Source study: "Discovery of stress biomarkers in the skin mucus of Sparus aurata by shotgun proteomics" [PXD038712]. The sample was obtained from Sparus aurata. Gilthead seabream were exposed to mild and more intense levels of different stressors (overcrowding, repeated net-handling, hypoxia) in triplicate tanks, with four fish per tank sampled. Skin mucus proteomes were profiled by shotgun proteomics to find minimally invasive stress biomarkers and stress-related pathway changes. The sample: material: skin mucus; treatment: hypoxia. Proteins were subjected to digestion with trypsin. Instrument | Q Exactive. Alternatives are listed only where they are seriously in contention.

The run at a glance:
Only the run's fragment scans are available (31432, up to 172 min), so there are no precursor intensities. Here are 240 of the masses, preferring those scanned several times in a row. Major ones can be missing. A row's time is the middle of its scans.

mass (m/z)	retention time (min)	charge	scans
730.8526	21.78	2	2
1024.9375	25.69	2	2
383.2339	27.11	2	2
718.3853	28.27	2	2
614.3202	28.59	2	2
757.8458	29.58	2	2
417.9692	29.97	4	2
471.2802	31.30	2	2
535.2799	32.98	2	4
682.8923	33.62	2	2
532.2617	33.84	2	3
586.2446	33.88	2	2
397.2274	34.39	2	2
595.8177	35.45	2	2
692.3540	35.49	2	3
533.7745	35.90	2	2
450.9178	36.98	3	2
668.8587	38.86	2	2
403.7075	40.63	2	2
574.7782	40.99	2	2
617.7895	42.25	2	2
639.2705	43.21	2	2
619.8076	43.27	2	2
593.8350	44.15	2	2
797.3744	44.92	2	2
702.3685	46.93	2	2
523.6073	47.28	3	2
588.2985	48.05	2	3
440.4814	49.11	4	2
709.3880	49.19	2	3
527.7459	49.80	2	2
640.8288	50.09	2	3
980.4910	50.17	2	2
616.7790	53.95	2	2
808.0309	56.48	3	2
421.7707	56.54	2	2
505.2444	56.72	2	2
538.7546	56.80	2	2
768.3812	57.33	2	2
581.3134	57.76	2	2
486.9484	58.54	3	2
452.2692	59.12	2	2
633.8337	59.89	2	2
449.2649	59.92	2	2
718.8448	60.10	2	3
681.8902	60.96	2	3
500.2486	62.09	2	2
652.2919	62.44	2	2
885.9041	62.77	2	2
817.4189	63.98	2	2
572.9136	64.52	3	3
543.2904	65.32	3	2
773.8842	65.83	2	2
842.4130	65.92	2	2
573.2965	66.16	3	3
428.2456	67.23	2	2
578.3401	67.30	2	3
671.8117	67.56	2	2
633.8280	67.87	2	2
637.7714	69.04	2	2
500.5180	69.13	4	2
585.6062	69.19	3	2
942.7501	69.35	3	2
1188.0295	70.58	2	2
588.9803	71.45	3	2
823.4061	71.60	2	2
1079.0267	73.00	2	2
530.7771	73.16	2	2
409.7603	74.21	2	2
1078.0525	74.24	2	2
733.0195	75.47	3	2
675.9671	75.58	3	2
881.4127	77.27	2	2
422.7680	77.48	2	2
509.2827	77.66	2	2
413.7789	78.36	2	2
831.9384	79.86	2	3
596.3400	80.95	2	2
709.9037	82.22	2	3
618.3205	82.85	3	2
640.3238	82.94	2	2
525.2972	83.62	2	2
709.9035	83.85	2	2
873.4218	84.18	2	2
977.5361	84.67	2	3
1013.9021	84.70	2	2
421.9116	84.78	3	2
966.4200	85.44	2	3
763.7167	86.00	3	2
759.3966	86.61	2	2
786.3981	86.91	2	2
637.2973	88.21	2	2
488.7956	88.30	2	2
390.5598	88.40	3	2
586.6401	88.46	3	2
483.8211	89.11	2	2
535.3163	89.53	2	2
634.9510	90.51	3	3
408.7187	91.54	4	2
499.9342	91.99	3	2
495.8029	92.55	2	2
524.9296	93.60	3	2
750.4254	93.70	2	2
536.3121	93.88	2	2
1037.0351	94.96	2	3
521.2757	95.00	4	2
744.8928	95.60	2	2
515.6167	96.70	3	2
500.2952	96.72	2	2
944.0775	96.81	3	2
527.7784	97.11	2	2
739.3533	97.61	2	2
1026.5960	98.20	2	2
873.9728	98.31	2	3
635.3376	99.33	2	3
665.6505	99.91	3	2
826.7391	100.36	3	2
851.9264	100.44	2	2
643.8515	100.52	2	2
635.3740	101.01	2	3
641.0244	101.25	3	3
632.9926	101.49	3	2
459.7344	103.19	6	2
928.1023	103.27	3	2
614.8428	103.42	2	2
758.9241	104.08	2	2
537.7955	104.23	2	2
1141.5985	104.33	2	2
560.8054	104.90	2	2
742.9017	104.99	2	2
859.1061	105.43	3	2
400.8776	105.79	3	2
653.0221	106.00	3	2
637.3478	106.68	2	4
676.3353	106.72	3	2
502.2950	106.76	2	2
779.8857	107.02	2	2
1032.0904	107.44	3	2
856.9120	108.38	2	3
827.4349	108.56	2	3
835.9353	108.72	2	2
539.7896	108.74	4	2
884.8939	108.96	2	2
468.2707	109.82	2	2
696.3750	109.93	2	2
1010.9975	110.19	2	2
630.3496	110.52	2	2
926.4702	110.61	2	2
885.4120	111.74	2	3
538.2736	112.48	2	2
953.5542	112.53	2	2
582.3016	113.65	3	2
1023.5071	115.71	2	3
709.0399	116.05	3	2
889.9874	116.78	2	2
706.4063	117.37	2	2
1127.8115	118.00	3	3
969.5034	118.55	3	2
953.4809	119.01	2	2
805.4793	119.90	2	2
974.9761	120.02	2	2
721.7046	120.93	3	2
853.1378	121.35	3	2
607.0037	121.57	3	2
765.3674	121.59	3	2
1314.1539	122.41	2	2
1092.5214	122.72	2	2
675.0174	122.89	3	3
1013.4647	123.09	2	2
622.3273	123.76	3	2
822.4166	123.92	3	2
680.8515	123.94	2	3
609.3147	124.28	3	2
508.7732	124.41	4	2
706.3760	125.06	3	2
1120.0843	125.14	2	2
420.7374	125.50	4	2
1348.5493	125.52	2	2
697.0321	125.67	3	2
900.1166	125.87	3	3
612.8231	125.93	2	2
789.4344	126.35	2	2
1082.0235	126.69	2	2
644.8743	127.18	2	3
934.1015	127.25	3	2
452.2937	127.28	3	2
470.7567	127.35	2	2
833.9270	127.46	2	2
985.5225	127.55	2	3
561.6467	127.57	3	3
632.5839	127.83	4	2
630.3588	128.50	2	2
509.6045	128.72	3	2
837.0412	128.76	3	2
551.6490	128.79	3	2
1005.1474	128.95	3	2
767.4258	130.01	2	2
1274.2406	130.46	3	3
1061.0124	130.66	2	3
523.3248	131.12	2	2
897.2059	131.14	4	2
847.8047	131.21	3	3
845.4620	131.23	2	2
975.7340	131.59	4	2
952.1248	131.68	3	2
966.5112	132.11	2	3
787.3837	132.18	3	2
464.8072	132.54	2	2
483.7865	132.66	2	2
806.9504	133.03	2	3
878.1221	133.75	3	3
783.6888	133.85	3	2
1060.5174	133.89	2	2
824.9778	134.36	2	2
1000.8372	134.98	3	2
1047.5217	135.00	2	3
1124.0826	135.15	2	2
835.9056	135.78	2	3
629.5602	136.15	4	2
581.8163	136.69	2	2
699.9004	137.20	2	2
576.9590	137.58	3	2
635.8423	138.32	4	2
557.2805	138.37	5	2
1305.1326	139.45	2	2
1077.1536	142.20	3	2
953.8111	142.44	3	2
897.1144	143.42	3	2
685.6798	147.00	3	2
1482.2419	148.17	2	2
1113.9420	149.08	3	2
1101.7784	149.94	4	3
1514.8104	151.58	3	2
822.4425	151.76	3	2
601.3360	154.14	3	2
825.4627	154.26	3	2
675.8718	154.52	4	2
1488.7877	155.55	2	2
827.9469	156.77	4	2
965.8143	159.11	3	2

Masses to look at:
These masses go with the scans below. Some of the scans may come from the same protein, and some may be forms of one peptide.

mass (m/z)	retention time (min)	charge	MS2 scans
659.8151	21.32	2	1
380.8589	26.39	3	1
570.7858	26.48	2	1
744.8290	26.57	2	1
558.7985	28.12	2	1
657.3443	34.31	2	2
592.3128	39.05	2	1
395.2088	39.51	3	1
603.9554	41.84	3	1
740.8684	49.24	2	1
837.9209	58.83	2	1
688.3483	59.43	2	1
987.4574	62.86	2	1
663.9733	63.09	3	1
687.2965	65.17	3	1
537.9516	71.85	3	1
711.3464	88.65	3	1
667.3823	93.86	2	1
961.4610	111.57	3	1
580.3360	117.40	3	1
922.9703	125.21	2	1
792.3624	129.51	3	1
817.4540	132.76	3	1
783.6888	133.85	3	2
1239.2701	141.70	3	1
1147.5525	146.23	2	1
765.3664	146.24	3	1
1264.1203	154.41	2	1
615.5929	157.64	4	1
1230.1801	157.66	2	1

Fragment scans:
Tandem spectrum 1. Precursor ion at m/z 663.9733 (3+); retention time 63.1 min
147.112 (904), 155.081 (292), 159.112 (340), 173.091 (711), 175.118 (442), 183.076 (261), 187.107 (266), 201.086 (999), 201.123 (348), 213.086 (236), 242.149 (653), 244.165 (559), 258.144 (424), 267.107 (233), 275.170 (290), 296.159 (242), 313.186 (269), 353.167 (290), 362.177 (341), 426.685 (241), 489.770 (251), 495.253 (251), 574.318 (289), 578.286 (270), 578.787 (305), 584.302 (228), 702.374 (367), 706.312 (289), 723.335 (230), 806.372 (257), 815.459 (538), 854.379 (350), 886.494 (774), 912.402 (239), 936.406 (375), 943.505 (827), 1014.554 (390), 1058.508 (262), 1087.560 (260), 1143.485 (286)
Identified fragments: y(1) +K at 147.112, y(8) at 936.406, b(6) at 723.335, b(6)++ at 362.177, b(6)-NH3 at 706.312, b(6)-H2O++ at 353.167, b(7)-H2O++ at 426.685
Likeliest peptide: QELHSQM[+15.9949]LAAETEMNNK 0.50; else QELHSQMLAAETEM[+15.9949]NNK 0.10
Protein: Kinectin 1 (KTN1, A0A671USY5), if the peptide is right

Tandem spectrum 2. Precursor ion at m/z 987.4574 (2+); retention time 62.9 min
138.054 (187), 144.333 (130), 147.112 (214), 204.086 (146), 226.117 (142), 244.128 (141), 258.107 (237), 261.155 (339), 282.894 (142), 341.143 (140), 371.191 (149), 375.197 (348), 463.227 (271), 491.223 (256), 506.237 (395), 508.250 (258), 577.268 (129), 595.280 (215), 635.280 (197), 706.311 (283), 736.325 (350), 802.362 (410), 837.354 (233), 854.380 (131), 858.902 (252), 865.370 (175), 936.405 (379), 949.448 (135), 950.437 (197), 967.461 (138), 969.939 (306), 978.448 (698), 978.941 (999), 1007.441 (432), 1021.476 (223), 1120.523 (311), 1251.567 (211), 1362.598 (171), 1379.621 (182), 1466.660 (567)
Identified fragments: y(1) +K at 147.112, y(2) +N at 261.155, y(3) +N at 375.197, y(4) +M at 506.237, y(5) +E at 635.280, y(6) +T at 736.325, y(7) +E at 865.370, y(8) +A at 936.405, y(9) +A at 1007.441, y(10) +L at 1120.523, y(11) +M at 1251.567, y(12) +Q at 1379.621, y(13) +S at 1466.660, y(14)++ +H at 802.362, y(15)++ +L at 858.902, b(2) +QE at 258.107, b(3) +L at 371.191, b(4) +H at 508.250, b(5) +S at 595.280, b(7) +QM at 854.380, b(8) +L at 967.461, y(2)-NH3 at 244.128, y(12)-NH3 at 1362.598, b(4)-NH3 at 491.223, b(5)-H2O at 577.268, b(6)-NH3 at 706.311, b(7)-NH3 at 837.354, b(8)-H2O at 949.448, b(8)-NH3 at 950.437, b(9)-NH3 at 1021.476, precursor-H2O++ at 978.448, precursor-NH3++ at 978.941
Likeliest peptide: QELHSQMLAAETEMNNK 0.99
Protein: Kinectin 1 (KTN1, A0A671USY5)

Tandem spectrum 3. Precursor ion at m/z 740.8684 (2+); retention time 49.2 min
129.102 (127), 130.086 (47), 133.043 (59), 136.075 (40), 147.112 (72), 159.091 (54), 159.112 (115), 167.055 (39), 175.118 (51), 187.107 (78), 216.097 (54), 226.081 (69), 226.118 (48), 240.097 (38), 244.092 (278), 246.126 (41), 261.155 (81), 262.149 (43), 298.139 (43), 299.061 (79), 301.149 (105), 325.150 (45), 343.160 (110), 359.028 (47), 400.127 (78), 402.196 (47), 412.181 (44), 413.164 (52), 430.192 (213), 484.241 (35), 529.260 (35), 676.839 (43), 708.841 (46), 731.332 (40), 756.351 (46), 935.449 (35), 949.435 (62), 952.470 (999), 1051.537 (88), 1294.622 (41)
Identified fragments: y(1) +R at 175.118, y(2) +S at 262.149, y(6) at 756.351, y(8) +PV at 952.470, y(9) +V at 1051.537, y(11) +NE at 1294.622, b(2) +SV at 187.107, b(3) +N at 301.149, b(4) +E at 430.192, b(5) +V at 529.260, y(8)-NH3 at 935.449, b(4)-H2O at 412.181, b(4)-NH3 at 413.164, a(2) at 159.112, a(4) at 402.196, internal-NE-CO at 216.097, internal-NE-H2O at 226.081, internal-NE at 244.092, internal-VNE-H2O at 325.150, internal-VNE at 343.160, imm. Y at 136.075
Likeliest peptide: SVNEVPVYTTESR 0.99
Protein: FinTRIM family, member 82 (ftr82, A0A671UBP6)

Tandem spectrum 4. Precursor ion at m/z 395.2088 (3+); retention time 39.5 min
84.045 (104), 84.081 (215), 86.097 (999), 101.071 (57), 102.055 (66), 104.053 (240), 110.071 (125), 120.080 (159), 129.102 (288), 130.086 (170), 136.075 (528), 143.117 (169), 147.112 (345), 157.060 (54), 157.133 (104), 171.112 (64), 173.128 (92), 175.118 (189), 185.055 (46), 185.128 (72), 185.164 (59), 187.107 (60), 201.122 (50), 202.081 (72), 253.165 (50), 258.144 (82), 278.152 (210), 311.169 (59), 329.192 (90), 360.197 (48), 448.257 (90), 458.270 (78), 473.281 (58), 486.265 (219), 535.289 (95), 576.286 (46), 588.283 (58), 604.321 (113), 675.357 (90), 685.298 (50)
Identified fragments: y(1) +K at 147.112, y(2) +M at 278.152, y(4) +GL at 448.257, y(5) +S at 535.289, b(4) at 486.265, y(1)-H2O at 129.102, y(1)-NH3 at 130.086, b(2)-NH3 at 253.165, a(4) at 458.270, internal-GL-CO at 143.117, internal-GL at 171.112, internal-SGL at 258.144, imm. E-H2O at 84.045, imm. K-NH3 at 84.081, imm. L/I at 86.097, imm. E at 102.055, imm. M at 104.053, imm. Y at 136.075
Likeliest peptide: LRSEYSGLMK 0.99
Protein: Kinectin 1 (KTN1, A0A671USY5)

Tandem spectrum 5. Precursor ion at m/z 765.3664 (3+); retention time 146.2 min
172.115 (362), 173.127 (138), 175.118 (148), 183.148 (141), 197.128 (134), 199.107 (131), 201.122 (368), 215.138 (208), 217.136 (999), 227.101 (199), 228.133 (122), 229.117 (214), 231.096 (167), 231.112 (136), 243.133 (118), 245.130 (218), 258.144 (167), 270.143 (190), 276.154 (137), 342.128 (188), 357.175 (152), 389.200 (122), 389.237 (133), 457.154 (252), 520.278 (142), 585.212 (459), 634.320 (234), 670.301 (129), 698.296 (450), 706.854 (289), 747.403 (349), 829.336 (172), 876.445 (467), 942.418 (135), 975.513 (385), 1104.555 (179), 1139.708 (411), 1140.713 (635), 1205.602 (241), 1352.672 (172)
Identified fragments: y(2) +EK at 276.154, y(3) +L at 389.237, y(4) +M at 520.278, y(5) +N at 634.320, y(6) +L at 747.403, y(7) +E at 876.445, y(8) +V at 975.513, y(9) +E at 1104.555, y(10) +T at 1205.602, y(11) +F at 1352.672, b(2) +MI at 245.130, b(7) at 829.336, b(8) +I at 942.418, y(2)-H2O at 258.144, a(2) at 217.136, internal-PE-CO at 199.107, internal-EV-CO at 201.122, internal-EL-CO at 215.138, internal-PE at 227.101, internal-LN at 228.133, internal-EV at 229.117, internal-TE at 231.096, internal-EL at 243.133, internal-PED at 342.128, internal-DQI at 357.175, internal-PEDD at 457.154, internal-PEDDQ at 585.212, internal-PEDDQI at 698.296
Likeliest peptide: MIPEDDQIFTEVELNMLEK 0.99
Protein: Hypoxia up-regulated protein 1 (HYOU1, A0A671VD86)

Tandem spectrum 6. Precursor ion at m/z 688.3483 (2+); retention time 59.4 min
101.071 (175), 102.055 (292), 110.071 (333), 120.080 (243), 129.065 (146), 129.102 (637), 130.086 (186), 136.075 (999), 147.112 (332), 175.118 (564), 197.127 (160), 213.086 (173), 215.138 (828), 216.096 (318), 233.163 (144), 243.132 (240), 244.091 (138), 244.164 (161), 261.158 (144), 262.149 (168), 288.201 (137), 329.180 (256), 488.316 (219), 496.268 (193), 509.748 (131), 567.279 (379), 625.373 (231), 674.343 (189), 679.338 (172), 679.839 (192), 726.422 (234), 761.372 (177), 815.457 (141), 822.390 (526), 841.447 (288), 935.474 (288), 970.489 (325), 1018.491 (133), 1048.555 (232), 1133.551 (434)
Identified fragments: y(1) +R at 175.118, y(2) +L at 288.201, y(4) +SL at 488.316, y(5) +H at 625.373, y(6) +T at 726.422, y(7) +D at 841.447, y(8) +E at 970.489, y(9) +Y at 1133.551, y(9)++ at 567.279, b(2) +EI at 243.132, a(1) at 102.055, a(2) at 215.138, precursor-H2O++ at 679.338, imm. H at 110.071, imm. Y at 136.075, precursor-H2O++ iso1 at 679.839
Likeliest peptide: EIYEDTHSLLR 0.99
Protein: Complement component C9 (c9, A0A671XHX8)
Further peaks fit a co-eluting peptide: NTLLIGTTGTETR, 2+, precursor 688.87. Ions: b(2) at 216.096, b(3) at 329.180, y(8) at 822.390, y(9) at 935.474, y(10) at 1048.555

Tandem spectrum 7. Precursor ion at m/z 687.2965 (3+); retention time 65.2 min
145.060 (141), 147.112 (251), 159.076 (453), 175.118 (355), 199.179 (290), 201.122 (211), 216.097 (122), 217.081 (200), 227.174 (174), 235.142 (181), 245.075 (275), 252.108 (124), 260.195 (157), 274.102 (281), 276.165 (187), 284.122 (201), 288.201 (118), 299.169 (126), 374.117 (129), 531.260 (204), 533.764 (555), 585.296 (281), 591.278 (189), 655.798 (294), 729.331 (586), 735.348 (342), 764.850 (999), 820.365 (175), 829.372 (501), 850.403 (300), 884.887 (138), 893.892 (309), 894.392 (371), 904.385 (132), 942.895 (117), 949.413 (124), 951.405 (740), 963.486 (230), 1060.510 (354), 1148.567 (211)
Identified fragments: y(1) +R at 175.118, y(8)++ at 533.764, y(9)++ +D at 591.278, y(10)++ +E at 655.798, y(11)++ +F at 729.331, y(12)++ +A at 764.850, y(13)++ +E at 829.372, y(14)++ +E at 893.892, y(15)++ +D at 951.405, b(2) +SA at 159.076, b(3) +D at 274.102, y(13)-H2O++ at 820.365, y(14)-H2O++ at 884.887, y(15)-NH3++ at 942.895, internal-SE at 217.081, internal-DE at 245.075, internal-DEE at 374.117, y(14)++ iso1 at 894.392
Likeliest peptide: SADEEAFEDNSEEYIRR 0.99
Protein: Exportin-2 (CSE1L, A0A671U0K0)

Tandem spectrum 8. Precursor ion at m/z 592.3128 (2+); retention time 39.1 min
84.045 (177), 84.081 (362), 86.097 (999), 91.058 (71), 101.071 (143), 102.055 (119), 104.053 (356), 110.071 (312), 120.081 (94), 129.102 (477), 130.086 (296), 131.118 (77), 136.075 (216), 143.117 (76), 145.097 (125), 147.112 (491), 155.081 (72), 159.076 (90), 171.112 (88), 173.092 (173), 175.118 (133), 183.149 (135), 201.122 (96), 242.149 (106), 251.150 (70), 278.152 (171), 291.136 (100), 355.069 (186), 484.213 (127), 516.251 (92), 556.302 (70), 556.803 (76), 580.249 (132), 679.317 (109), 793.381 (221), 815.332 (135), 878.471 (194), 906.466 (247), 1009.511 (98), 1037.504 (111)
Identified fragments: y(1) +K at 147.112, y(2) +M at 278.152, b(7) at 793.381, b(8) +L at 906.466, b(9) +M at 1037.504, y(1)-H2O at 129.102, y(1)-NH3 at 130.086, a(8) at 878.471, a(9) at 1009.511, internal-GL-CO at 143.117, internal-GL at 171.112, imm. E-H2O at 84.045, imm. K-NH3 at 84.081, imm. L/I at 86.097, imm. E at 102.055, imm. M at 104.053, imm. Y at 136.075
Likeliest peptide: LRSEYSGLMK 0.90
Protein: Kinectin 1 (KTN1, A0A671USY5)

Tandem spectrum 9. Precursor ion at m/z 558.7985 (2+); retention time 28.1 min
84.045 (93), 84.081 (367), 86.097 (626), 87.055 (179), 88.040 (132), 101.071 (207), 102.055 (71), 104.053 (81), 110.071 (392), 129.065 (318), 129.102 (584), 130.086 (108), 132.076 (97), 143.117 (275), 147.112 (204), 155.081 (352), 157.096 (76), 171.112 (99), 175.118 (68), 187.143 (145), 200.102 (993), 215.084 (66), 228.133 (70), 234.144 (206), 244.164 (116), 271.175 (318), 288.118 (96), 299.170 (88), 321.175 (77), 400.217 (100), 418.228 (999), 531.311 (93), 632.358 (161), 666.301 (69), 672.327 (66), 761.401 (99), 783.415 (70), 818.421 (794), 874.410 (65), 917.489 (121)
Identified fragments: y(1) +K at 147.112, y(2) +S at 234.144, y(3) +S at 321.175, y(4) +P at 418.228, y(5) +L at 531.311, y(6) +T at 632.358, y(7) +E at 761.401, y(8) +G at 818.421, y(9) +V at 917.489, b(2) +AG at 129.065, b(3) +A at 200.102, b(4) +V at 299.170, y(1)-H2O at 129.102, y(1)-NH3 at 130.086, y(4)-H2O at 400.217, a(2) at 101.071, a(4) at 271.175, internal-AV-CO at 143.117, internal-VG at 157.096, internal-AV at 171.112, internal-GAV at 228.133, internal-GET at 288.118, imm. E-H2O at 84.045, imm. K-NH3 at 84.081, imm. L/I at 86.097, imm. E at 102.055
Likeliest peptide: AGAVGETLPSSK 0.99
Protein: Uncharacterized LOC115587419 (LOC115587419, A0A671W5H9)

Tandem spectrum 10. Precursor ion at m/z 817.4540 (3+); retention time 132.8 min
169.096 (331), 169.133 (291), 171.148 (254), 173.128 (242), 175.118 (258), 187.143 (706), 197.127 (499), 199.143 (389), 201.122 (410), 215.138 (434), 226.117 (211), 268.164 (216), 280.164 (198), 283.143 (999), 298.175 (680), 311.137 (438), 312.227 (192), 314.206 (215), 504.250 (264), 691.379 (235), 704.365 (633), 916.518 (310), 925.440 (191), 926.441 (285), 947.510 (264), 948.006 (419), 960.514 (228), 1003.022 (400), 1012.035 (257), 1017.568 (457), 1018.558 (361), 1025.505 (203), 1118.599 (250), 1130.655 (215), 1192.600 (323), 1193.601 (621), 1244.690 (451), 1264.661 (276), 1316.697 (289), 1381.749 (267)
Identified fragments: y(1) +R at 175.118, y(4) +QSN at 504.250, y(6) +SI at 704.365, y(8) +VL at 916.518, y(9) +T at 1017.568, y(10) +L at 1130.655, y(11) +N at 1244.690, y(12) +H at 1381.749, y(12)++ at 691.379, y(17)++ at 947.510, y(20)++ +TLQ at 1118.599, b(2) +IT at 215.138, y(18)-NH3++ at 1003.022, b(2)-H2O at 197.127, b(3)-H2O at 298.175, a(2) at 187.143, internal-TV-CO at 173.128, internal-TV at 201.122, internal-LTV at 314.206, y(17)++ iso1 at 948.006
Likeliest peptide: ITTLQNLDGLHNLTVLSIQSNR 0.90
Protein: Protein phosphatase 1 regulatory subunit 7 (ppp1r7, A0A671UUD8)

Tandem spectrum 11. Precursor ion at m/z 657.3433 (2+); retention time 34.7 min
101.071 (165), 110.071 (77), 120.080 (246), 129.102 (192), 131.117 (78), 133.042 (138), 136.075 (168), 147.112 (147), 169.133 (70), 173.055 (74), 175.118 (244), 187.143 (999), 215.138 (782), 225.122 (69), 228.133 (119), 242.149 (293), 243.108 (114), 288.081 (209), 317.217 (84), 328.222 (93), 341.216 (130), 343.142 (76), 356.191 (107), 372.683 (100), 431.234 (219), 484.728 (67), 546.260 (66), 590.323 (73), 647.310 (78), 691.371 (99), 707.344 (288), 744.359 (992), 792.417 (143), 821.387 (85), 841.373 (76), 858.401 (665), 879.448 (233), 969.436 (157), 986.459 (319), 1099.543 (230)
Identified fragments: y(1) +R at 175.118, y(3) +QQ at 431.234, y(4) +D at 546.260, y(5) +T at 647.310, y(6) +P at 744.359, y(6)++ at 372.683, y(7) +N at 858.401, y(8) +Q at 986.459, y(9) +I at 1099.543, b(2) +TI at 215.138, b(3) +I at 328.222, y(7)-NH3 at 841.373, y(8)-NH3 at 969.436, y(8)-H2O++ at 484.728, a(2) at 187.143, internal-IQ at 242.149, internal-QN at 243.108, internal-IQN at 356.191, imm. Q at 101.071
Likeliest peptide: TIIQNPTDQQR 0.99
Protein: Proliferation-associated 2G4, a (PA2G4, A0A671WCM6)

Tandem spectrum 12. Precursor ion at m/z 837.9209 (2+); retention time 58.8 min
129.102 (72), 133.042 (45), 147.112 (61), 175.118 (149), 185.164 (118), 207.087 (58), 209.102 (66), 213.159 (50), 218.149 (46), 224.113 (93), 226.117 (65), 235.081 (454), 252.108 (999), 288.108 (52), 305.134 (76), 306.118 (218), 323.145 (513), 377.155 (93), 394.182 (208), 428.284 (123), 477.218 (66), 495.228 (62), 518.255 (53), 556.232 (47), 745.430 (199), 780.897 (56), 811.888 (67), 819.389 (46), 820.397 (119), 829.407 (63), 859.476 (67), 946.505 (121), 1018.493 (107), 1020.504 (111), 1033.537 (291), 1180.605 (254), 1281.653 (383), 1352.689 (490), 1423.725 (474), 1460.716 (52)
Identified fragments: y(1) +R at 175.118, y(6) at 745.430, y(7) +N at 859.476, y(8) +S at 946.505, y(9) +S at 1033.537, y(10) +F at 1180.605, y(11) +T at 1281.653, y(12) +A at 1352.689, y(13) +A at 1423.725, y(14)++ +H at 780.897, b(2) +NH at 252.108, b(3) +A at 323.145, b(4) +A at 394.182, b(5) +T at 495.228, b(2)-NH3 at 235.081, b(3)-H2O at 305.134, b(3)-NH3 at 306.118, b(4)-NH3 at 377.155, b(5)-H2O at 477.218, a(2) at 224.113, precursor-NH3++ at 829.407, internal-HA at 209.102, internal-PQ at 226.117
Likeliest peptide: NHAATFSSNPQFVVR 0.99
Protein: calpain-2 (LOC115597148, A0A671YNN8)

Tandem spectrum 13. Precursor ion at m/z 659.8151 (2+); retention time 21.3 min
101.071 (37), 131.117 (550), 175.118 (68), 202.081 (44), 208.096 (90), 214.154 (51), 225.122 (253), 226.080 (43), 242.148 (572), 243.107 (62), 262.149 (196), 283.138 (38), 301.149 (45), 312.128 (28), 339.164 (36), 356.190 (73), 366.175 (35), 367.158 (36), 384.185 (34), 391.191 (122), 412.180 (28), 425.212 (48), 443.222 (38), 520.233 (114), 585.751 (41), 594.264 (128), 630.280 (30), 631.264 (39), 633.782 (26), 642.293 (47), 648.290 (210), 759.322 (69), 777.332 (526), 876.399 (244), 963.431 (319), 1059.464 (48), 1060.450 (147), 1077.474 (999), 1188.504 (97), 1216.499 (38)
Identified fragments: y(1) +R at 175.118, y(2) +S at 262.149, y(3) +E at 391.191, y(4) +E at 520.233, y(5) +Q at 648.290, y(6) +E at 777.332, y(7) +V at 876.399, y(8) +S at 963.431, y(9) +N at 1077.474, b(2) +LQ at 242.148, b(3) +N at 356.190, b(4) +S at 443.222, y(5)-H2O at 630.280, y(5)-NH3 at 631.264, y(6)-H2O at 759.322, y(9)-H2O at 1059.464, y(9)-NH3 at 1060.450, y(10)-NH3 at 1188.504, y(10)-H2O++ at 594.264, b(2)-NH3 at 225.122, b(3)-NH3 at 339.164, b(4)-H2O at 425.212, a(2) at 214.154, internal-NS at 202.081, internal-QN at 243.107, internal-NSV-H2O at 283.138, internal-NSV at 301.149, imm. Q at 101.071
Likeliest peptide: LQNSVEQEESR 0.99
Protein: Kinectin 1 (KTN1, A0A671USY5)

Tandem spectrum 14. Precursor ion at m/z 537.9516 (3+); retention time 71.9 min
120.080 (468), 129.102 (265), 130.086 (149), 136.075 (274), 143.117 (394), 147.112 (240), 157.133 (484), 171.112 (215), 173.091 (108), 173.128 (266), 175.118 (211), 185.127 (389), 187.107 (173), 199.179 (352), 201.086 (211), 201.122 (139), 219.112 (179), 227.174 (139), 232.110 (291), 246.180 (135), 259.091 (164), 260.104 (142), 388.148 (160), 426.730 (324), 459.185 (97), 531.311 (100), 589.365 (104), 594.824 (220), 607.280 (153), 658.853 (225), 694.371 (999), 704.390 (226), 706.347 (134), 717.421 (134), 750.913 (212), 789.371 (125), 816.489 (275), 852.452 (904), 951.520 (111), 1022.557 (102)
Identified fragments: y(1) +K at 147.112, y(2) +V at 246.180, y(5) +VGE at 531.311, y(8) +PSH at 852.452, y(8)++ at 426.730, y(9) +V at 951.520, y(10) +A at 1022.557, b(2) +LA at 185.127, y(1)-H2O at 129.102, y(1)-NH3 at 130.086, a(2) at 157.133, internal-PSHVGE at 607.280, imm. F at 120.080
Likeliest peptide: LAEEFAVPSHVGEVK 0.99
Protein: Phosphopantothenate--cysteine ligase (PPCS, A0A671W681)

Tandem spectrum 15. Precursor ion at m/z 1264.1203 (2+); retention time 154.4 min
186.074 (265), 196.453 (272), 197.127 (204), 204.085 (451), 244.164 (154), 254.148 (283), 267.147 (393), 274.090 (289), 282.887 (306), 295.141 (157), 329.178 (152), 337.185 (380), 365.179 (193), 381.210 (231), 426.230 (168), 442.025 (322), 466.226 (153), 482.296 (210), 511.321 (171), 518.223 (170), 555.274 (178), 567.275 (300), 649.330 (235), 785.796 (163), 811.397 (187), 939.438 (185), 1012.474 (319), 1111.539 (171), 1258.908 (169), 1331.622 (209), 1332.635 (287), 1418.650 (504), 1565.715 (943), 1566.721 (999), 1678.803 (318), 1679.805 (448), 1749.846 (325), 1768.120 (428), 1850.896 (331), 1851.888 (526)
Identified fragments: y(3) +YAK at 381.210, y(5) +GE at 567.275, y(7) +ML at 811.397, y(9) +NS at 1012.474, y(10) +V at 1111.539, y(12) +GY at 1331.622, y(13) +S at 1418.650, y(14) +F at 1565.715, y(15) +I at 1678.803, y(16) +A at 1749.846, y(17) +T at 1850.896, b(2) +FF at 295.141, a(2) at 267.147, internal-GPV at 254.148, internal-PVTAI at 482.296, y(12) iso1 at 1332.635, y(14) iso1 at 1566.721, y(15) iso1 at 1679.805, y(17) iso1 at 1851.888
Likeliest peptide: FFEGPVTAIFSGYVNSMLGEYAK 0.99
Protein: Exportin-2 (CSE1L, A0A671U0K0)

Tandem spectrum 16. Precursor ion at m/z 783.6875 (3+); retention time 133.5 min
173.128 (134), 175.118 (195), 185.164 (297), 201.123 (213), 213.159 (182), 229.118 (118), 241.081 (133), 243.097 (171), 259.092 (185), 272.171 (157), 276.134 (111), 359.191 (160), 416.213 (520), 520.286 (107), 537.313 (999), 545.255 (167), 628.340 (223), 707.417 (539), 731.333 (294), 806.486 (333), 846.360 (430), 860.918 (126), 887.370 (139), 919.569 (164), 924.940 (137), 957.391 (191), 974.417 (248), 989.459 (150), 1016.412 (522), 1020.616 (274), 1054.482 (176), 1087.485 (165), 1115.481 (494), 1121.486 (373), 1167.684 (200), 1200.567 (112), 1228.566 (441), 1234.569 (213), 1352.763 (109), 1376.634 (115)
Identified fragments: none made
Likeliest peptide: no confident match
Part of the spectrum fits: VLGQFTLVGIPPAPR, 2+, precursor 782.96. Ions: y(1) at 175.118, b(2) at 213.159, y(2) at 272.171, y(5) at 537.313, y(7) at 707.417, y(8) at 806.486, y(9) at 919.569, y(10) at 1020.616, y(11) at 1167.684, y(13) at 1352.763

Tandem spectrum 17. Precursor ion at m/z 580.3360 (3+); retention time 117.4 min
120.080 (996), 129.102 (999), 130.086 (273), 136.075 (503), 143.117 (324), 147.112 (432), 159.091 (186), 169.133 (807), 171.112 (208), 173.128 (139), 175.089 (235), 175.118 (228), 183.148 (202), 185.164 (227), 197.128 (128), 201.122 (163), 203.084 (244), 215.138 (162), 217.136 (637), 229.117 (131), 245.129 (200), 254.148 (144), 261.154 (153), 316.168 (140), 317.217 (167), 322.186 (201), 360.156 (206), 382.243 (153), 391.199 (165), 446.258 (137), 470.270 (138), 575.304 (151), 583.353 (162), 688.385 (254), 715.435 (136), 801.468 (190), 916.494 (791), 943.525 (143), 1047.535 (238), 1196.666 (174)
Identified fragments: y(1) +K at 147.112, y(2) +N at 261.154, y(6) at 715.435, y(8) +PM at 943.525, y(11) +PGV at 1196.666, b(2) +MA at 203.084, b(3) +I at 316.168, y(1)-H2O at 129.102, y(1)-NH3 at 130.086, a(2) at 175.089
Likeliest peptide: MAIVKPGVPMEIVLNK 0.90
Protein: Hypoxia up-regulated protein 1 (HYOU1, A0A671VD86)

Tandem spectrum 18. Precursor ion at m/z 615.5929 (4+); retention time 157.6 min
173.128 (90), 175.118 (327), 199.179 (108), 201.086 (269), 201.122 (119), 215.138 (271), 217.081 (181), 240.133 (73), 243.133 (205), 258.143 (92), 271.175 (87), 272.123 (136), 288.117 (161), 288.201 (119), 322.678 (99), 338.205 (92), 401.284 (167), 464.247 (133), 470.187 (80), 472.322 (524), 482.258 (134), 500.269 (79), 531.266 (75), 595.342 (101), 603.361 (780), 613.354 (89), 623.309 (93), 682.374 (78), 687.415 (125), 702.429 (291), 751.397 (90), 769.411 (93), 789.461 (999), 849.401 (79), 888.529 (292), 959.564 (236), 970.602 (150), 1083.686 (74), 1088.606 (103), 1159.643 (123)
Identified fragments: y(1) +R at 175.118, y(2) +L at 288.201, y(3) +L at 401.284, y(4) +A at 472.322, y(5) +M at 603.361, y(6) +V at 702.429, y(7) +S at 789.461, y(8) +V at 888.529, y(9) +A at 959.564, y(10) +E at 1088.606, y(11) +A at 1159.643, b(2) +EL at 243.133, b(5) +LSG at 500.269, b(6) +L at 613.354, y(2)-NH3 at 271.175, b(3)-H2O at 338.205, b(5)-H2O at 482.258, b(6)-H2O at 595.342, b(7)-H2O at 682.374, b(8)-H2O at 769.411, a(2) at 215.138, internal-LS-CO at 173.128, internal-EA at 201.086, internal-LS at 201.122, internal-SE at 217.081, internal-LSG-H2O at 240.133, internal-LSG at 258.143, internal-AEA at 272.123, internal-SEA at 288.117
Likeliest peptide: ELLSGLSSLALSEAEAVSVMALLR 0.99
Protein: Kinectin 1 (KTN1, A0A671USY5)

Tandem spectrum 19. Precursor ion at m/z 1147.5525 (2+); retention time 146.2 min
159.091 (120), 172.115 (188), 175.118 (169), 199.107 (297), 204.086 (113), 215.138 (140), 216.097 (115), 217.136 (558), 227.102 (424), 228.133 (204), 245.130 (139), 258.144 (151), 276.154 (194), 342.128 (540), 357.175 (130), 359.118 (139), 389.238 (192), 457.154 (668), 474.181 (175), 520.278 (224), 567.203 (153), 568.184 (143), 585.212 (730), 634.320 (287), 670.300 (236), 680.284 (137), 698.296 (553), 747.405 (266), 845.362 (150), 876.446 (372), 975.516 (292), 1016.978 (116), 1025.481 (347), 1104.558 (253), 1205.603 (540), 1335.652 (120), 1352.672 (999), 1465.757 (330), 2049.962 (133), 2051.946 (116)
The same neutral mass as scan 5, in a different charge state and at about the same time. The peaks in common include that scan's y(4), y(5), y(6), y(7), y(8), y(9), y(10) and y(11).
Identified fragments: y(2) +EK at 276.154, y(3) +L at 389.238, y(4) +M at 520.278, y(5) +N at 634.320, y(6) +L at 747.405, y(7) +E at 876.446, y(8) +V at 975.516, y(9) +E at 1104.558, y(10) +T at 1205.603, y(11) +F at 1352.672, y(12) +I at 1465.757, y(17) at 2049.962, y(17)++ at 1025.481, b(2) +MI at 245.130, y(2)-H2O at 258.144, y(11)-NH3 at 1335.652, y(17)-NH3++ at 1016.978, a(2) at 217.136, internal-PE-CO at 199.107, internal-PE at 227.102, internal-LN at 228.133, internal-PED at 342.128, internal-DQI at 357.175, internal-DDQ at 359.118, internal-PEDD at 457.154, internal-PEDDQ at 585.212, internal-PEDDQI at 698.296
Likeliest peptide: MIPEDDQIFTEVELNMLEK 0.99
Protein: Hypoxia up-regulated protein 1 (HYOU1, A0A671VD86)

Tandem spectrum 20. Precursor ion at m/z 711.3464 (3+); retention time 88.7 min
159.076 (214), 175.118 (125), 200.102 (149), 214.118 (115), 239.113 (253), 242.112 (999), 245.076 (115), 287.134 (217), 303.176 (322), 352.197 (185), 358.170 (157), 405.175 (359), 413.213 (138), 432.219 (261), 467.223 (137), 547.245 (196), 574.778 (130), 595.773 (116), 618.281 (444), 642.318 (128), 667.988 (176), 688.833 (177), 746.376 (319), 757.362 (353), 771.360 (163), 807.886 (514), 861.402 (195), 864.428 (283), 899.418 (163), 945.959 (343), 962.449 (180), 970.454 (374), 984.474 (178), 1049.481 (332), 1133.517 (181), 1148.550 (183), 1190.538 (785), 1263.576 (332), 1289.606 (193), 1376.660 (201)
Identified fragments: y(10)++ at 642.318, b(9) at 1049.481, b(10) +V at 1148.550, b(10)++ at 574.778
Likeliest peptide: SRNQTFDSIVFFYHNEK 0.60
Protein: Ig-like domain-containing protein (A0A671TNC1), if the peptide is right

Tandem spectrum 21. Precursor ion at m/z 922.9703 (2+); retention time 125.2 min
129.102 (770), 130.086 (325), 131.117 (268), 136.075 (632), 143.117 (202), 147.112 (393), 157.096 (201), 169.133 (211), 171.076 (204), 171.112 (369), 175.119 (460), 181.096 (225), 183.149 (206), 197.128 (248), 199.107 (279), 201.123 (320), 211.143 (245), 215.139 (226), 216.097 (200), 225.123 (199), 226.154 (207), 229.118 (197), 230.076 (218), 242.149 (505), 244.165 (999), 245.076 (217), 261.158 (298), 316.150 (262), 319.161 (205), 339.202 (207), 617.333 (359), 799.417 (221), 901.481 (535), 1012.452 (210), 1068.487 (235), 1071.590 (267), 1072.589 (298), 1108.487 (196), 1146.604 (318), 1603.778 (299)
Identified fragments: y(1) +K at 147.112, y(2) +P at 244.165, y(15) at 1603.778, b(2) +IQ at 242.149, y(1)-H2O at 129.102, y(1)-NH3 at 130.086, y(2)-H2O at 226.154, y(8)-H2O at 901.481, b(2)-NH3 at 225.123, internal-PLQ at 339.202
Likeliest peptide: IQSSN[+0.9840]GPLQLSMNMVPK 0.45
Protein: Phosphopantothenate--cysteine ligase (PPCS, A0A671W681), if the peptide is right

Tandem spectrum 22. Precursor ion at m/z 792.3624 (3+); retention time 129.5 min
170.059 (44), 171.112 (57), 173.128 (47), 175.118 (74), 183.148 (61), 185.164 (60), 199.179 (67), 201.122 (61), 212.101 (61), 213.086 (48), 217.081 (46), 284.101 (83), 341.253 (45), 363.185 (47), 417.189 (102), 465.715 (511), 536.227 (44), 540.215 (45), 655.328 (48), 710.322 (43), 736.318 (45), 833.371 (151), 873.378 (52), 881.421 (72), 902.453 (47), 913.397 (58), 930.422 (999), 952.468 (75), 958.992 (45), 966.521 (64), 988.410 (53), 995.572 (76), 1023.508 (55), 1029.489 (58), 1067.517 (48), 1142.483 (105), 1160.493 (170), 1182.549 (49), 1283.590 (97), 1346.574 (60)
Identified fragments: y(1) +R at 175.118, y(6) at 736.318, y(7) +P at 833.371, y(7)++ at 417.189, y(8) +P at 930.422, y(8)++ at 465.715, y(9) +V at 1029.489, b(4) at 540.215, b(6) +LG at 710.322, b(7) +Y at 873.378, b(8) +D at 988.410, b(10) +TA at 1160.493, b(11) +W at 1346.574, y(8)-NH3 at 913.397, b(9)-H2O++ at 536.227, b(10)-H2O at 1142.483, internal-LG at 171.112, internal-PN at 212.101, internal-DT at 217.081
Likeliest peptide: TWHDLGYDTAWVPPNC[+57.0215]GMVR 0.99
Protein: Poly [ADP-ribose] polymerase (LOC115575854, A0A671XFD2)

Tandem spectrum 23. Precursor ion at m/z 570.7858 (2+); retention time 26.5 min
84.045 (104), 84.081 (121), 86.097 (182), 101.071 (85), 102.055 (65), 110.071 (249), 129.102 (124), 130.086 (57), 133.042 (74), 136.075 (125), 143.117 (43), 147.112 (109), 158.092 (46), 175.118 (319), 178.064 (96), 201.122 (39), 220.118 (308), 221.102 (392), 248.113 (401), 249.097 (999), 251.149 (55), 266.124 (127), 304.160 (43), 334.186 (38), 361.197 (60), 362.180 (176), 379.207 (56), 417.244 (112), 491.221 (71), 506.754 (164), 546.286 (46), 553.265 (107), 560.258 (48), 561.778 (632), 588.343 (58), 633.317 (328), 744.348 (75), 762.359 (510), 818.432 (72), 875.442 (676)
Identified fragments: y(1) +R at 175.118, y(2) +E at 304.160, y(3) +L at 417.244, y(4) +E at 546.286, y(5) +S at 633.317, y(6) +E at 762.359, y(7) +L at 875.442, y(8)++ +H at 506.754, b(2) +QH at 266.124, b(3) +L at 379.207, y(1)-NH3 at 158.092, y(6)-H2O at 744.348, b(2)-H2O at 248.113, b(2)-NH3 at 249.097, b(3)-H2O at 361.197, b(3)-NH3 at 362.180, b(4)-NH3 at 491.221, a(1) at 101.071, precursor-H2O++ at 561.778, internal-HL at 251.149, imm. E-H2O at 84.045, imm. L/I at 86.097, imm. E at 102.055, imm. H at 110.071
Likeliest peptide: QHLESELER 0.99
Protein: Kinectin 1 (KTN1, A0A671USY5)

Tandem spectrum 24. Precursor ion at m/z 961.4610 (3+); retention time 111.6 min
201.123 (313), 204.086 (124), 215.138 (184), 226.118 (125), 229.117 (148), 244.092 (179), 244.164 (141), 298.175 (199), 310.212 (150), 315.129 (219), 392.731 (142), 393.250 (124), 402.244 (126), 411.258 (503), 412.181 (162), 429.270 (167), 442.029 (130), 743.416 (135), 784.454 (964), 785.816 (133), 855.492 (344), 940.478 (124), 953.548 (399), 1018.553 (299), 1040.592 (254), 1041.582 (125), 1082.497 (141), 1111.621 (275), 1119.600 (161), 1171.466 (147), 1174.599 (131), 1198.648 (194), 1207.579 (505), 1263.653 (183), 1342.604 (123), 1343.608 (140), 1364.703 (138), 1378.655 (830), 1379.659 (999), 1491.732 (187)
Identified fragments: y(7) at 784.454, y(7)++ at 392.731, y(8) +A at 855.492, y(9) +Y at 1018.553, y(10) +T at 1119.600, y(12) +GS at 1263.653, y(13) +T at 1364.703, b(2) +VE at 229.117, b(10) at 1171.466, a(2) at 201.123, internal-EGQ at 315.129, internal-PEGQ at 412.181
Likeliest peptide: VEDSNC[+57.0215]SLHEFSITGSTYAPEGQILK 0.90
Protein: Calcium-transporting ATPase (ATP2A3, A0A671TVP8)

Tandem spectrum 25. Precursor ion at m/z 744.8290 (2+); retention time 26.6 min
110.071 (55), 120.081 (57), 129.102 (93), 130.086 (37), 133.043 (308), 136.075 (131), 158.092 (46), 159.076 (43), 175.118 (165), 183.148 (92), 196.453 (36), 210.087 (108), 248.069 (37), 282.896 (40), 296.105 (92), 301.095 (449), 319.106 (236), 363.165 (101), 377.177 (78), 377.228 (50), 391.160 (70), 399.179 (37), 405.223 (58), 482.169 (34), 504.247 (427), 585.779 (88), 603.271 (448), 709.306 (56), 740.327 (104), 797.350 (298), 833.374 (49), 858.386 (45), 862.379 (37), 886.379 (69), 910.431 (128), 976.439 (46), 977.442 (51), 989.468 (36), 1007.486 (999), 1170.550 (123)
Identified fragments: y(1) +R at 175.118, y(3) +SD at 377.177, y(5) +PE at 603.271, y(6) +H at 740.327, y(7) +G at 797.350, y(7)++ at 399.179, y(8) +I at 910.431, y(9) +P at 1007.486, y(9)++ at 504.247, y(10) +Y at 1170.550, y(10)++ at 585.779, y(12)++ +SC[+57.0215] at 709.306, b(2) +AS at 159.076, b(3) +C[+57.0215] at 319.106, b(4) +Y at 482.169, b(8) at 886.379, y(1)-NH3 at 158.092, y(9)-H2O at 989.468, b(3)-H2O at 301.095, a(8) at 858.386, internal-SC[+57.0215] at 248.069, internal-PIGH at 405.223, imm. H at 110.071, imm. C(cam) at 133.043, imm. Y at 136.075
Likeliest peptide: ASC[+57.0215]YPIGHPESDR 0.99
Protein: Poly [ADP-ribose] polymerase (LOC115575854, A0A671XFD2)

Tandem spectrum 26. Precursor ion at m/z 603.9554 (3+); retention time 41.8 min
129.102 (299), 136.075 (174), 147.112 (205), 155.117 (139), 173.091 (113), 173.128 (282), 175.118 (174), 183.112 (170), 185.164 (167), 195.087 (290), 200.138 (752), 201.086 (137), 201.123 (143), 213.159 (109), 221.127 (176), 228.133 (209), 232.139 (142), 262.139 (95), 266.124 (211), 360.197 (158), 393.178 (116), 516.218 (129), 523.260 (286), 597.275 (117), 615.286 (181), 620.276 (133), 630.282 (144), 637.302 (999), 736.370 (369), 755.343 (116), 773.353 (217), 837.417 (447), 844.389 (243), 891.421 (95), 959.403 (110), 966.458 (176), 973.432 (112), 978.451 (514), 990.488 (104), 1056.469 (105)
Identified fragments: y(1) +R at 175.118, y(2) +G at 232.139, y(3) +Q at 360.197, y(4) +Y at 523.260, y(5) +N at 637.302, y(6) +V at 736.370, y(7) +T at 837.417, y(8) +E at 966.458, b(2) +GH at 195.087, b(3) +A at 266.124, b(5) +YS at 516.218, b(6) +V at 615.286, b(8) +TG at 773.353, b(9) +A at 844.389, b(10) +E at 973.432, y(5)-NH3 at 620.276, b(6)-H2O at 597.275, b(8)-H2O at 755.343, b(11)-H2O at 1056.469, internal-AE-CO at 173.091, internal-VT-CO at 173.128, internal-VT-H2O at 183.112, internal-AE at 201.086, internal-VT at 201.123, imm. Y at 136.075
Likeliest peptide: GHAYSVTGAETVNYQGR 0.99
Protein: calpain-2 (LOC115597148, A0A671YNN8)

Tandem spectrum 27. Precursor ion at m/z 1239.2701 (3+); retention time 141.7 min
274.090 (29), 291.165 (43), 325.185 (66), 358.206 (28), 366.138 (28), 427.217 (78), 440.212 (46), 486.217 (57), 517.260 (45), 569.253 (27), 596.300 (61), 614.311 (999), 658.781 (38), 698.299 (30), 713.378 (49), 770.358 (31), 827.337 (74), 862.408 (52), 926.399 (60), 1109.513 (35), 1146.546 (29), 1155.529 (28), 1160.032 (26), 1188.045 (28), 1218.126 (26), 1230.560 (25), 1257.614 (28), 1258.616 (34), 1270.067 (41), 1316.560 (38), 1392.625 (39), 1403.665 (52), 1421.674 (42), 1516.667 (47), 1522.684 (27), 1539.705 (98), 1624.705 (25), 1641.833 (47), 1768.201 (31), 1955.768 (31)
Identified fragments: y(3) +SGK at 291.165, y(5) +PE at 517.260, y(6) +P at 614.311, y(7) +V at 713.378, y(14) at 1539.705, y(14)++ at 770.358, b(15) at 1421.674, y(6)-H2O at 596.300, y(14)-NH3 at 1522.684, b(15)-H2O at 1403.665, internal-PVQ at 325.185, internal-VTEP at 427.217, internal-PVQD at 440.212, internal-PVQDE at 569.253, internal-PVQDEE at 698.299
Likeliest peptide: LGNTISTLFGGGSSEPTLNVTEPVQDEEEVPPESGK selected as M+1 0.55
Protein: Hypoxia up-regulated protein 1 (HYOU1, A0A671VD86), if the peptide is right

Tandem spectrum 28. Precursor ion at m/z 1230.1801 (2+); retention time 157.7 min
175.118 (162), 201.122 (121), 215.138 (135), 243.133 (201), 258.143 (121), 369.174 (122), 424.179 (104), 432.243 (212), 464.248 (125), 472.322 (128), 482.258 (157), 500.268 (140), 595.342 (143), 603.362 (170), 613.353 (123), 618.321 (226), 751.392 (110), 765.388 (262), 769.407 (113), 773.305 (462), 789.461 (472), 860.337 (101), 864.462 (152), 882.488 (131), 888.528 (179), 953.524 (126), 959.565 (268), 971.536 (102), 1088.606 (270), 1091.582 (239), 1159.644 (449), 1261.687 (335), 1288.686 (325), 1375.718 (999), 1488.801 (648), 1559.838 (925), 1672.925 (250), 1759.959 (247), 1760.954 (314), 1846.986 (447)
The same neutral mass as scan 18, at another charge and at about the same time. The peaks in common include scan 18's y(1), y(4), y(5), y(7), y(8), y(9), y(10) and y(11).
Identified fragments: y(1) +R at 175.118, y(4) +ALL at 472.322, y(5) +M at 603.362, y(7) +SV at 789.461, y(8) +V at 888.528, y(9) +A at 959.565, y(10) +E at 1088.606, y(11) +A at 1159.644, y(12) +E at 1288.686, y(13) +S at 1375.718, y(14) +L at 1488.801, y(15) +A at 1559.838, y(16) +L at 1672.925, y(17) +S at 1759.959, y(18) +S at 1846.986, b(2) +EL at 243.133, b(5) +LSG at 500.268, b(6) +L at 613.353, b(10) at 971.536, b(5)-H2O at 482.258, b(6)-H2O at 595.342, b(8)-H2O at 769.407, b(9)-H2O at 882.488, b(10)-H2O at 953.524, a(2) at 215.138, internal-LS at 201.122, internal-LSG at 258.143, y(17) iso1 at 1760.954
Likeliest peptide: ELLSGLSSLALSEAEAVSVMALLR 0.99
Protein: Kinectin 1 (KTN1, A0A671USY5)
Further peaks fit a co-eluting peptide: EGSVSIVGAVSPPGGDFSDPVTSATLGIVQVFWGLDK, 3+, precursor 1230.30. Ions: y(4) at 432.243, y(5) at 618.321, y(6) at 765.388, y(7) at 864.462, y(9) at 1091.582, y(11) at 1261.687

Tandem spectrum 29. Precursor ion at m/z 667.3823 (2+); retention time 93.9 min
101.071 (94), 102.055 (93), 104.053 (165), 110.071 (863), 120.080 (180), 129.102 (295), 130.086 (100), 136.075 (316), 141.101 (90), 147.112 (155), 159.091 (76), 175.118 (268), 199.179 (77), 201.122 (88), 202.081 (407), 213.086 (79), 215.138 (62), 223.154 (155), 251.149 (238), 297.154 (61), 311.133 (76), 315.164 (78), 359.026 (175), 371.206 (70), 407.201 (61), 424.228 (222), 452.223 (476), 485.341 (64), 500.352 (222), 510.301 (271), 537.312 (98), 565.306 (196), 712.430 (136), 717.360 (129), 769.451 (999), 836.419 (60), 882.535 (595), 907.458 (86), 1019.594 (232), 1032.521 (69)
Identified fragments: y(1) +R at 175.118, y(4) +VLL at 500.352, y(6) +PD at 712.430, y(7) +G at 769.451, y(8) +L at 882.535, y(9) +H at 1019.594, y(9)++ at 510.301, b(2) +SN at 202.081, b(3) +I at 315.164, b(4) +H at 452.223, b(5) +L at 565.306, b(3)-H2O at 297.154, a(4) at 424.228, a(5) at 537.312, internal-PD at 213.086, internal-IH-CO at 223.154, internal-IH at 251.149, imm. H at 110.071
Likeliest peptide: SNIHLGPDVLLR 0.99
Protein: calpain-2 (LOC115597148, A0A671YNN8)

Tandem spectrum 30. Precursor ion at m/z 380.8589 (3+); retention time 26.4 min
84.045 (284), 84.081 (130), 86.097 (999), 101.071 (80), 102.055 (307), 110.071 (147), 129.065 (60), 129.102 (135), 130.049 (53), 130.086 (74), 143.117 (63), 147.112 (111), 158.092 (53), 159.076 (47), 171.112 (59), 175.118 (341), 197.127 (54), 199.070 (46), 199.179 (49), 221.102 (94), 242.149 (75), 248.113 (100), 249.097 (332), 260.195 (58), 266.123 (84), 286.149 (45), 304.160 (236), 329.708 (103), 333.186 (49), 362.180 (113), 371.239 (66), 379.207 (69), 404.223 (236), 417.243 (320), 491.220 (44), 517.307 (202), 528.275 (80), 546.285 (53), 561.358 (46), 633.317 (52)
The same neutral mass as scan 23, at another charge and at about the same time. Shared peaks include that scan's b(2), b(3), y(1), y(2), y(3), y(4) and y(5).
Identified fragments: y(1) +R at 175.118, y(2) +E at 304.160, y(3) +L at 417.243, y(4) +E at 546.285, y(5) +S at 633.317, b(2) +QH at 266.123, b(3) +L at 379.207, y(1)-NH3 at 158.092, y(2)-H2O at 286.149, y(4)-H2O at 528.275, b(2)-H2O at 248.113, b(2)-NH3 at 249.097, b(3)-NH3 at 362.180, b(4)-NH3 at 491.220, a(1) at 101.071, imm. E-H2O at 84.045, imm. L/I at 86.097, imm. E at 102.055, imm. H at 110.071
Likeliest peptide: QHLESELER 0.99
Protein: Kinectin 1 (KTN1, A0A671USY5)

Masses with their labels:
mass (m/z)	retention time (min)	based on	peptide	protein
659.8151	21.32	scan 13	LQNSVEQEESR	KTN1
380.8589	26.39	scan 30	QHLESELER	KTN1
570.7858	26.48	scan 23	QHLESELER	KTN1
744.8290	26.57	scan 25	ASC[+57.0215]YPIGHPESDR	Poly [ADP-ribose] polymerase (A0A671XFD2)
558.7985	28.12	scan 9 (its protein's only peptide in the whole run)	AGAVGETLPSSK	Uncharacterized LOC115587419 (A0A671W5H9) (rests on one peptide)
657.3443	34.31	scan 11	TIIQNPTDQQR	PA2G4
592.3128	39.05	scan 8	LRSEYSGLMK	KTN1
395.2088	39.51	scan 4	LRSEYSGLMK	KTN1
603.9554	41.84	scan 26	GHAYSVTGAETVNYQGR	calpain-2 (A0A671YNN8)
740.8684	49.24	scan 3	SVNEVPVYTTESR	ftr82
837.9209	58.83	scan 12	NHAATFSSNPQFVVR	calpain-2 (A0A671YNN8)
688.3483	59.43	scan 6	EIYEDTHSLLR	Complement component C9 (A0A671XHX8)
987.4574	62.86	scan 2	QELHSQMLAAETEMNNK	KTN1
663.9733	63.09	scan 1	QELHSQM[+15.9949]LAAETEMNNK (uncertain)	KTN1, if the peptide is right
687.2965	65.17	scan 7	SADEEAFEDNSEEYIRR	CSE1L
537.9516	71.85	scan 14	LAEEFAVPSHVGEVK	PPCS
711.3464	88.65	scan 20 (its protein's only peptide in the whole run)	SRNQTFDSIVFFYHNEK (uncertain)	Ig-like domain-containing protein (A0A671TNC1), if the peptide is right (rests on one peptide)
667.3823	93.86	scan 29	SNIHLGPDVLLR	calpain-2 (A0A671YNN8)
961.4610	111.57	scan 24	VEDSNC[+57.0215]SLHEFSITGSTYAPEGQILK	ATP2A3
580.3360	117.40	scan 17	MAIVKPGVPMEIVLNK	HYOU1
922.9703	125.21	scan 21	IQSSN[+0.9840]GPLQLSMNMVPK (only a guess)	PPCS, if the peptide is right
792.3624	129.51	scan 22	TWHDLGYDTAWVPPNC[+57.0215]GMVR	Poly [ADP-ribose] polymerase (A0A671XFD2)
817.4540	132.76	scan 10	ITTLQNLDGLHNLTVLSIQSNR	ppp1r7
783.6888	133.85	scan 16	not assigned	-
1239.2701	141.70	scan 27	LGNTISTLFGGGSSEPTLNVTEPVQDEEEVPPESGK selected as M+1 (uncertain)	HYOU1, if the peptide is right
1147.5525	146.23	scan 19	MIPEDDQIFTEVELNMLEK	HYOU1
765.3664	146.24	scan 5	MIPEDDQIFTEVELNMLEK	HYOU1
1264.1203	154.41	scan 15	FFEGPVTAIFSGYVNSMLGEYAK	CSE1L
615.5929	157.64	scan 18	ELLSGLSSLALSEAEAVSVMALLR	KTN1
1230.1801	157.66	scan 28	ELLSGLSSLALSEAEAVSVMALLR	KTN1

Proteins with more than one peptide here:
- Scans 2, 4, 8, 13, 18, 23, 28 and 30: 5 peptides of Kinectin 1 (KTN1, A0A671USY5). These scans cover residues 330-353, 491-500, 563-579, 1033-1043 and 1086-1094 of its 1242 residues. Scan 1 may belong here too.
- Scans 5, 17 and 19: 2 peptides of Hypoxia up-regulated protein 1 (HYOU1, A0A671VD86). These scans cover residues 40-55 and 825-843 of its 989 residues. Scan 27 may belong here too.
- Scans 7 and 15: 2 peptides of Exportin-2 (CSE1L, A0A671U0K0). These scans cover residues 374-390 and 414-436 of its 989 residues.
- Scans 12, 26 and 29: 3 peptides of calpain-2 (LOC115597148, A0A671YNN8). These scans cover residues 261-277, 376-390 and 444-455 of its 700 residues.
- Scans 22 and 25: 2 peptides of Poly [ADP-ribose] polymerase (LOC115575854, A0A671XFD2). These scans cover residues 70-82 and 107-126 of its 157 residues.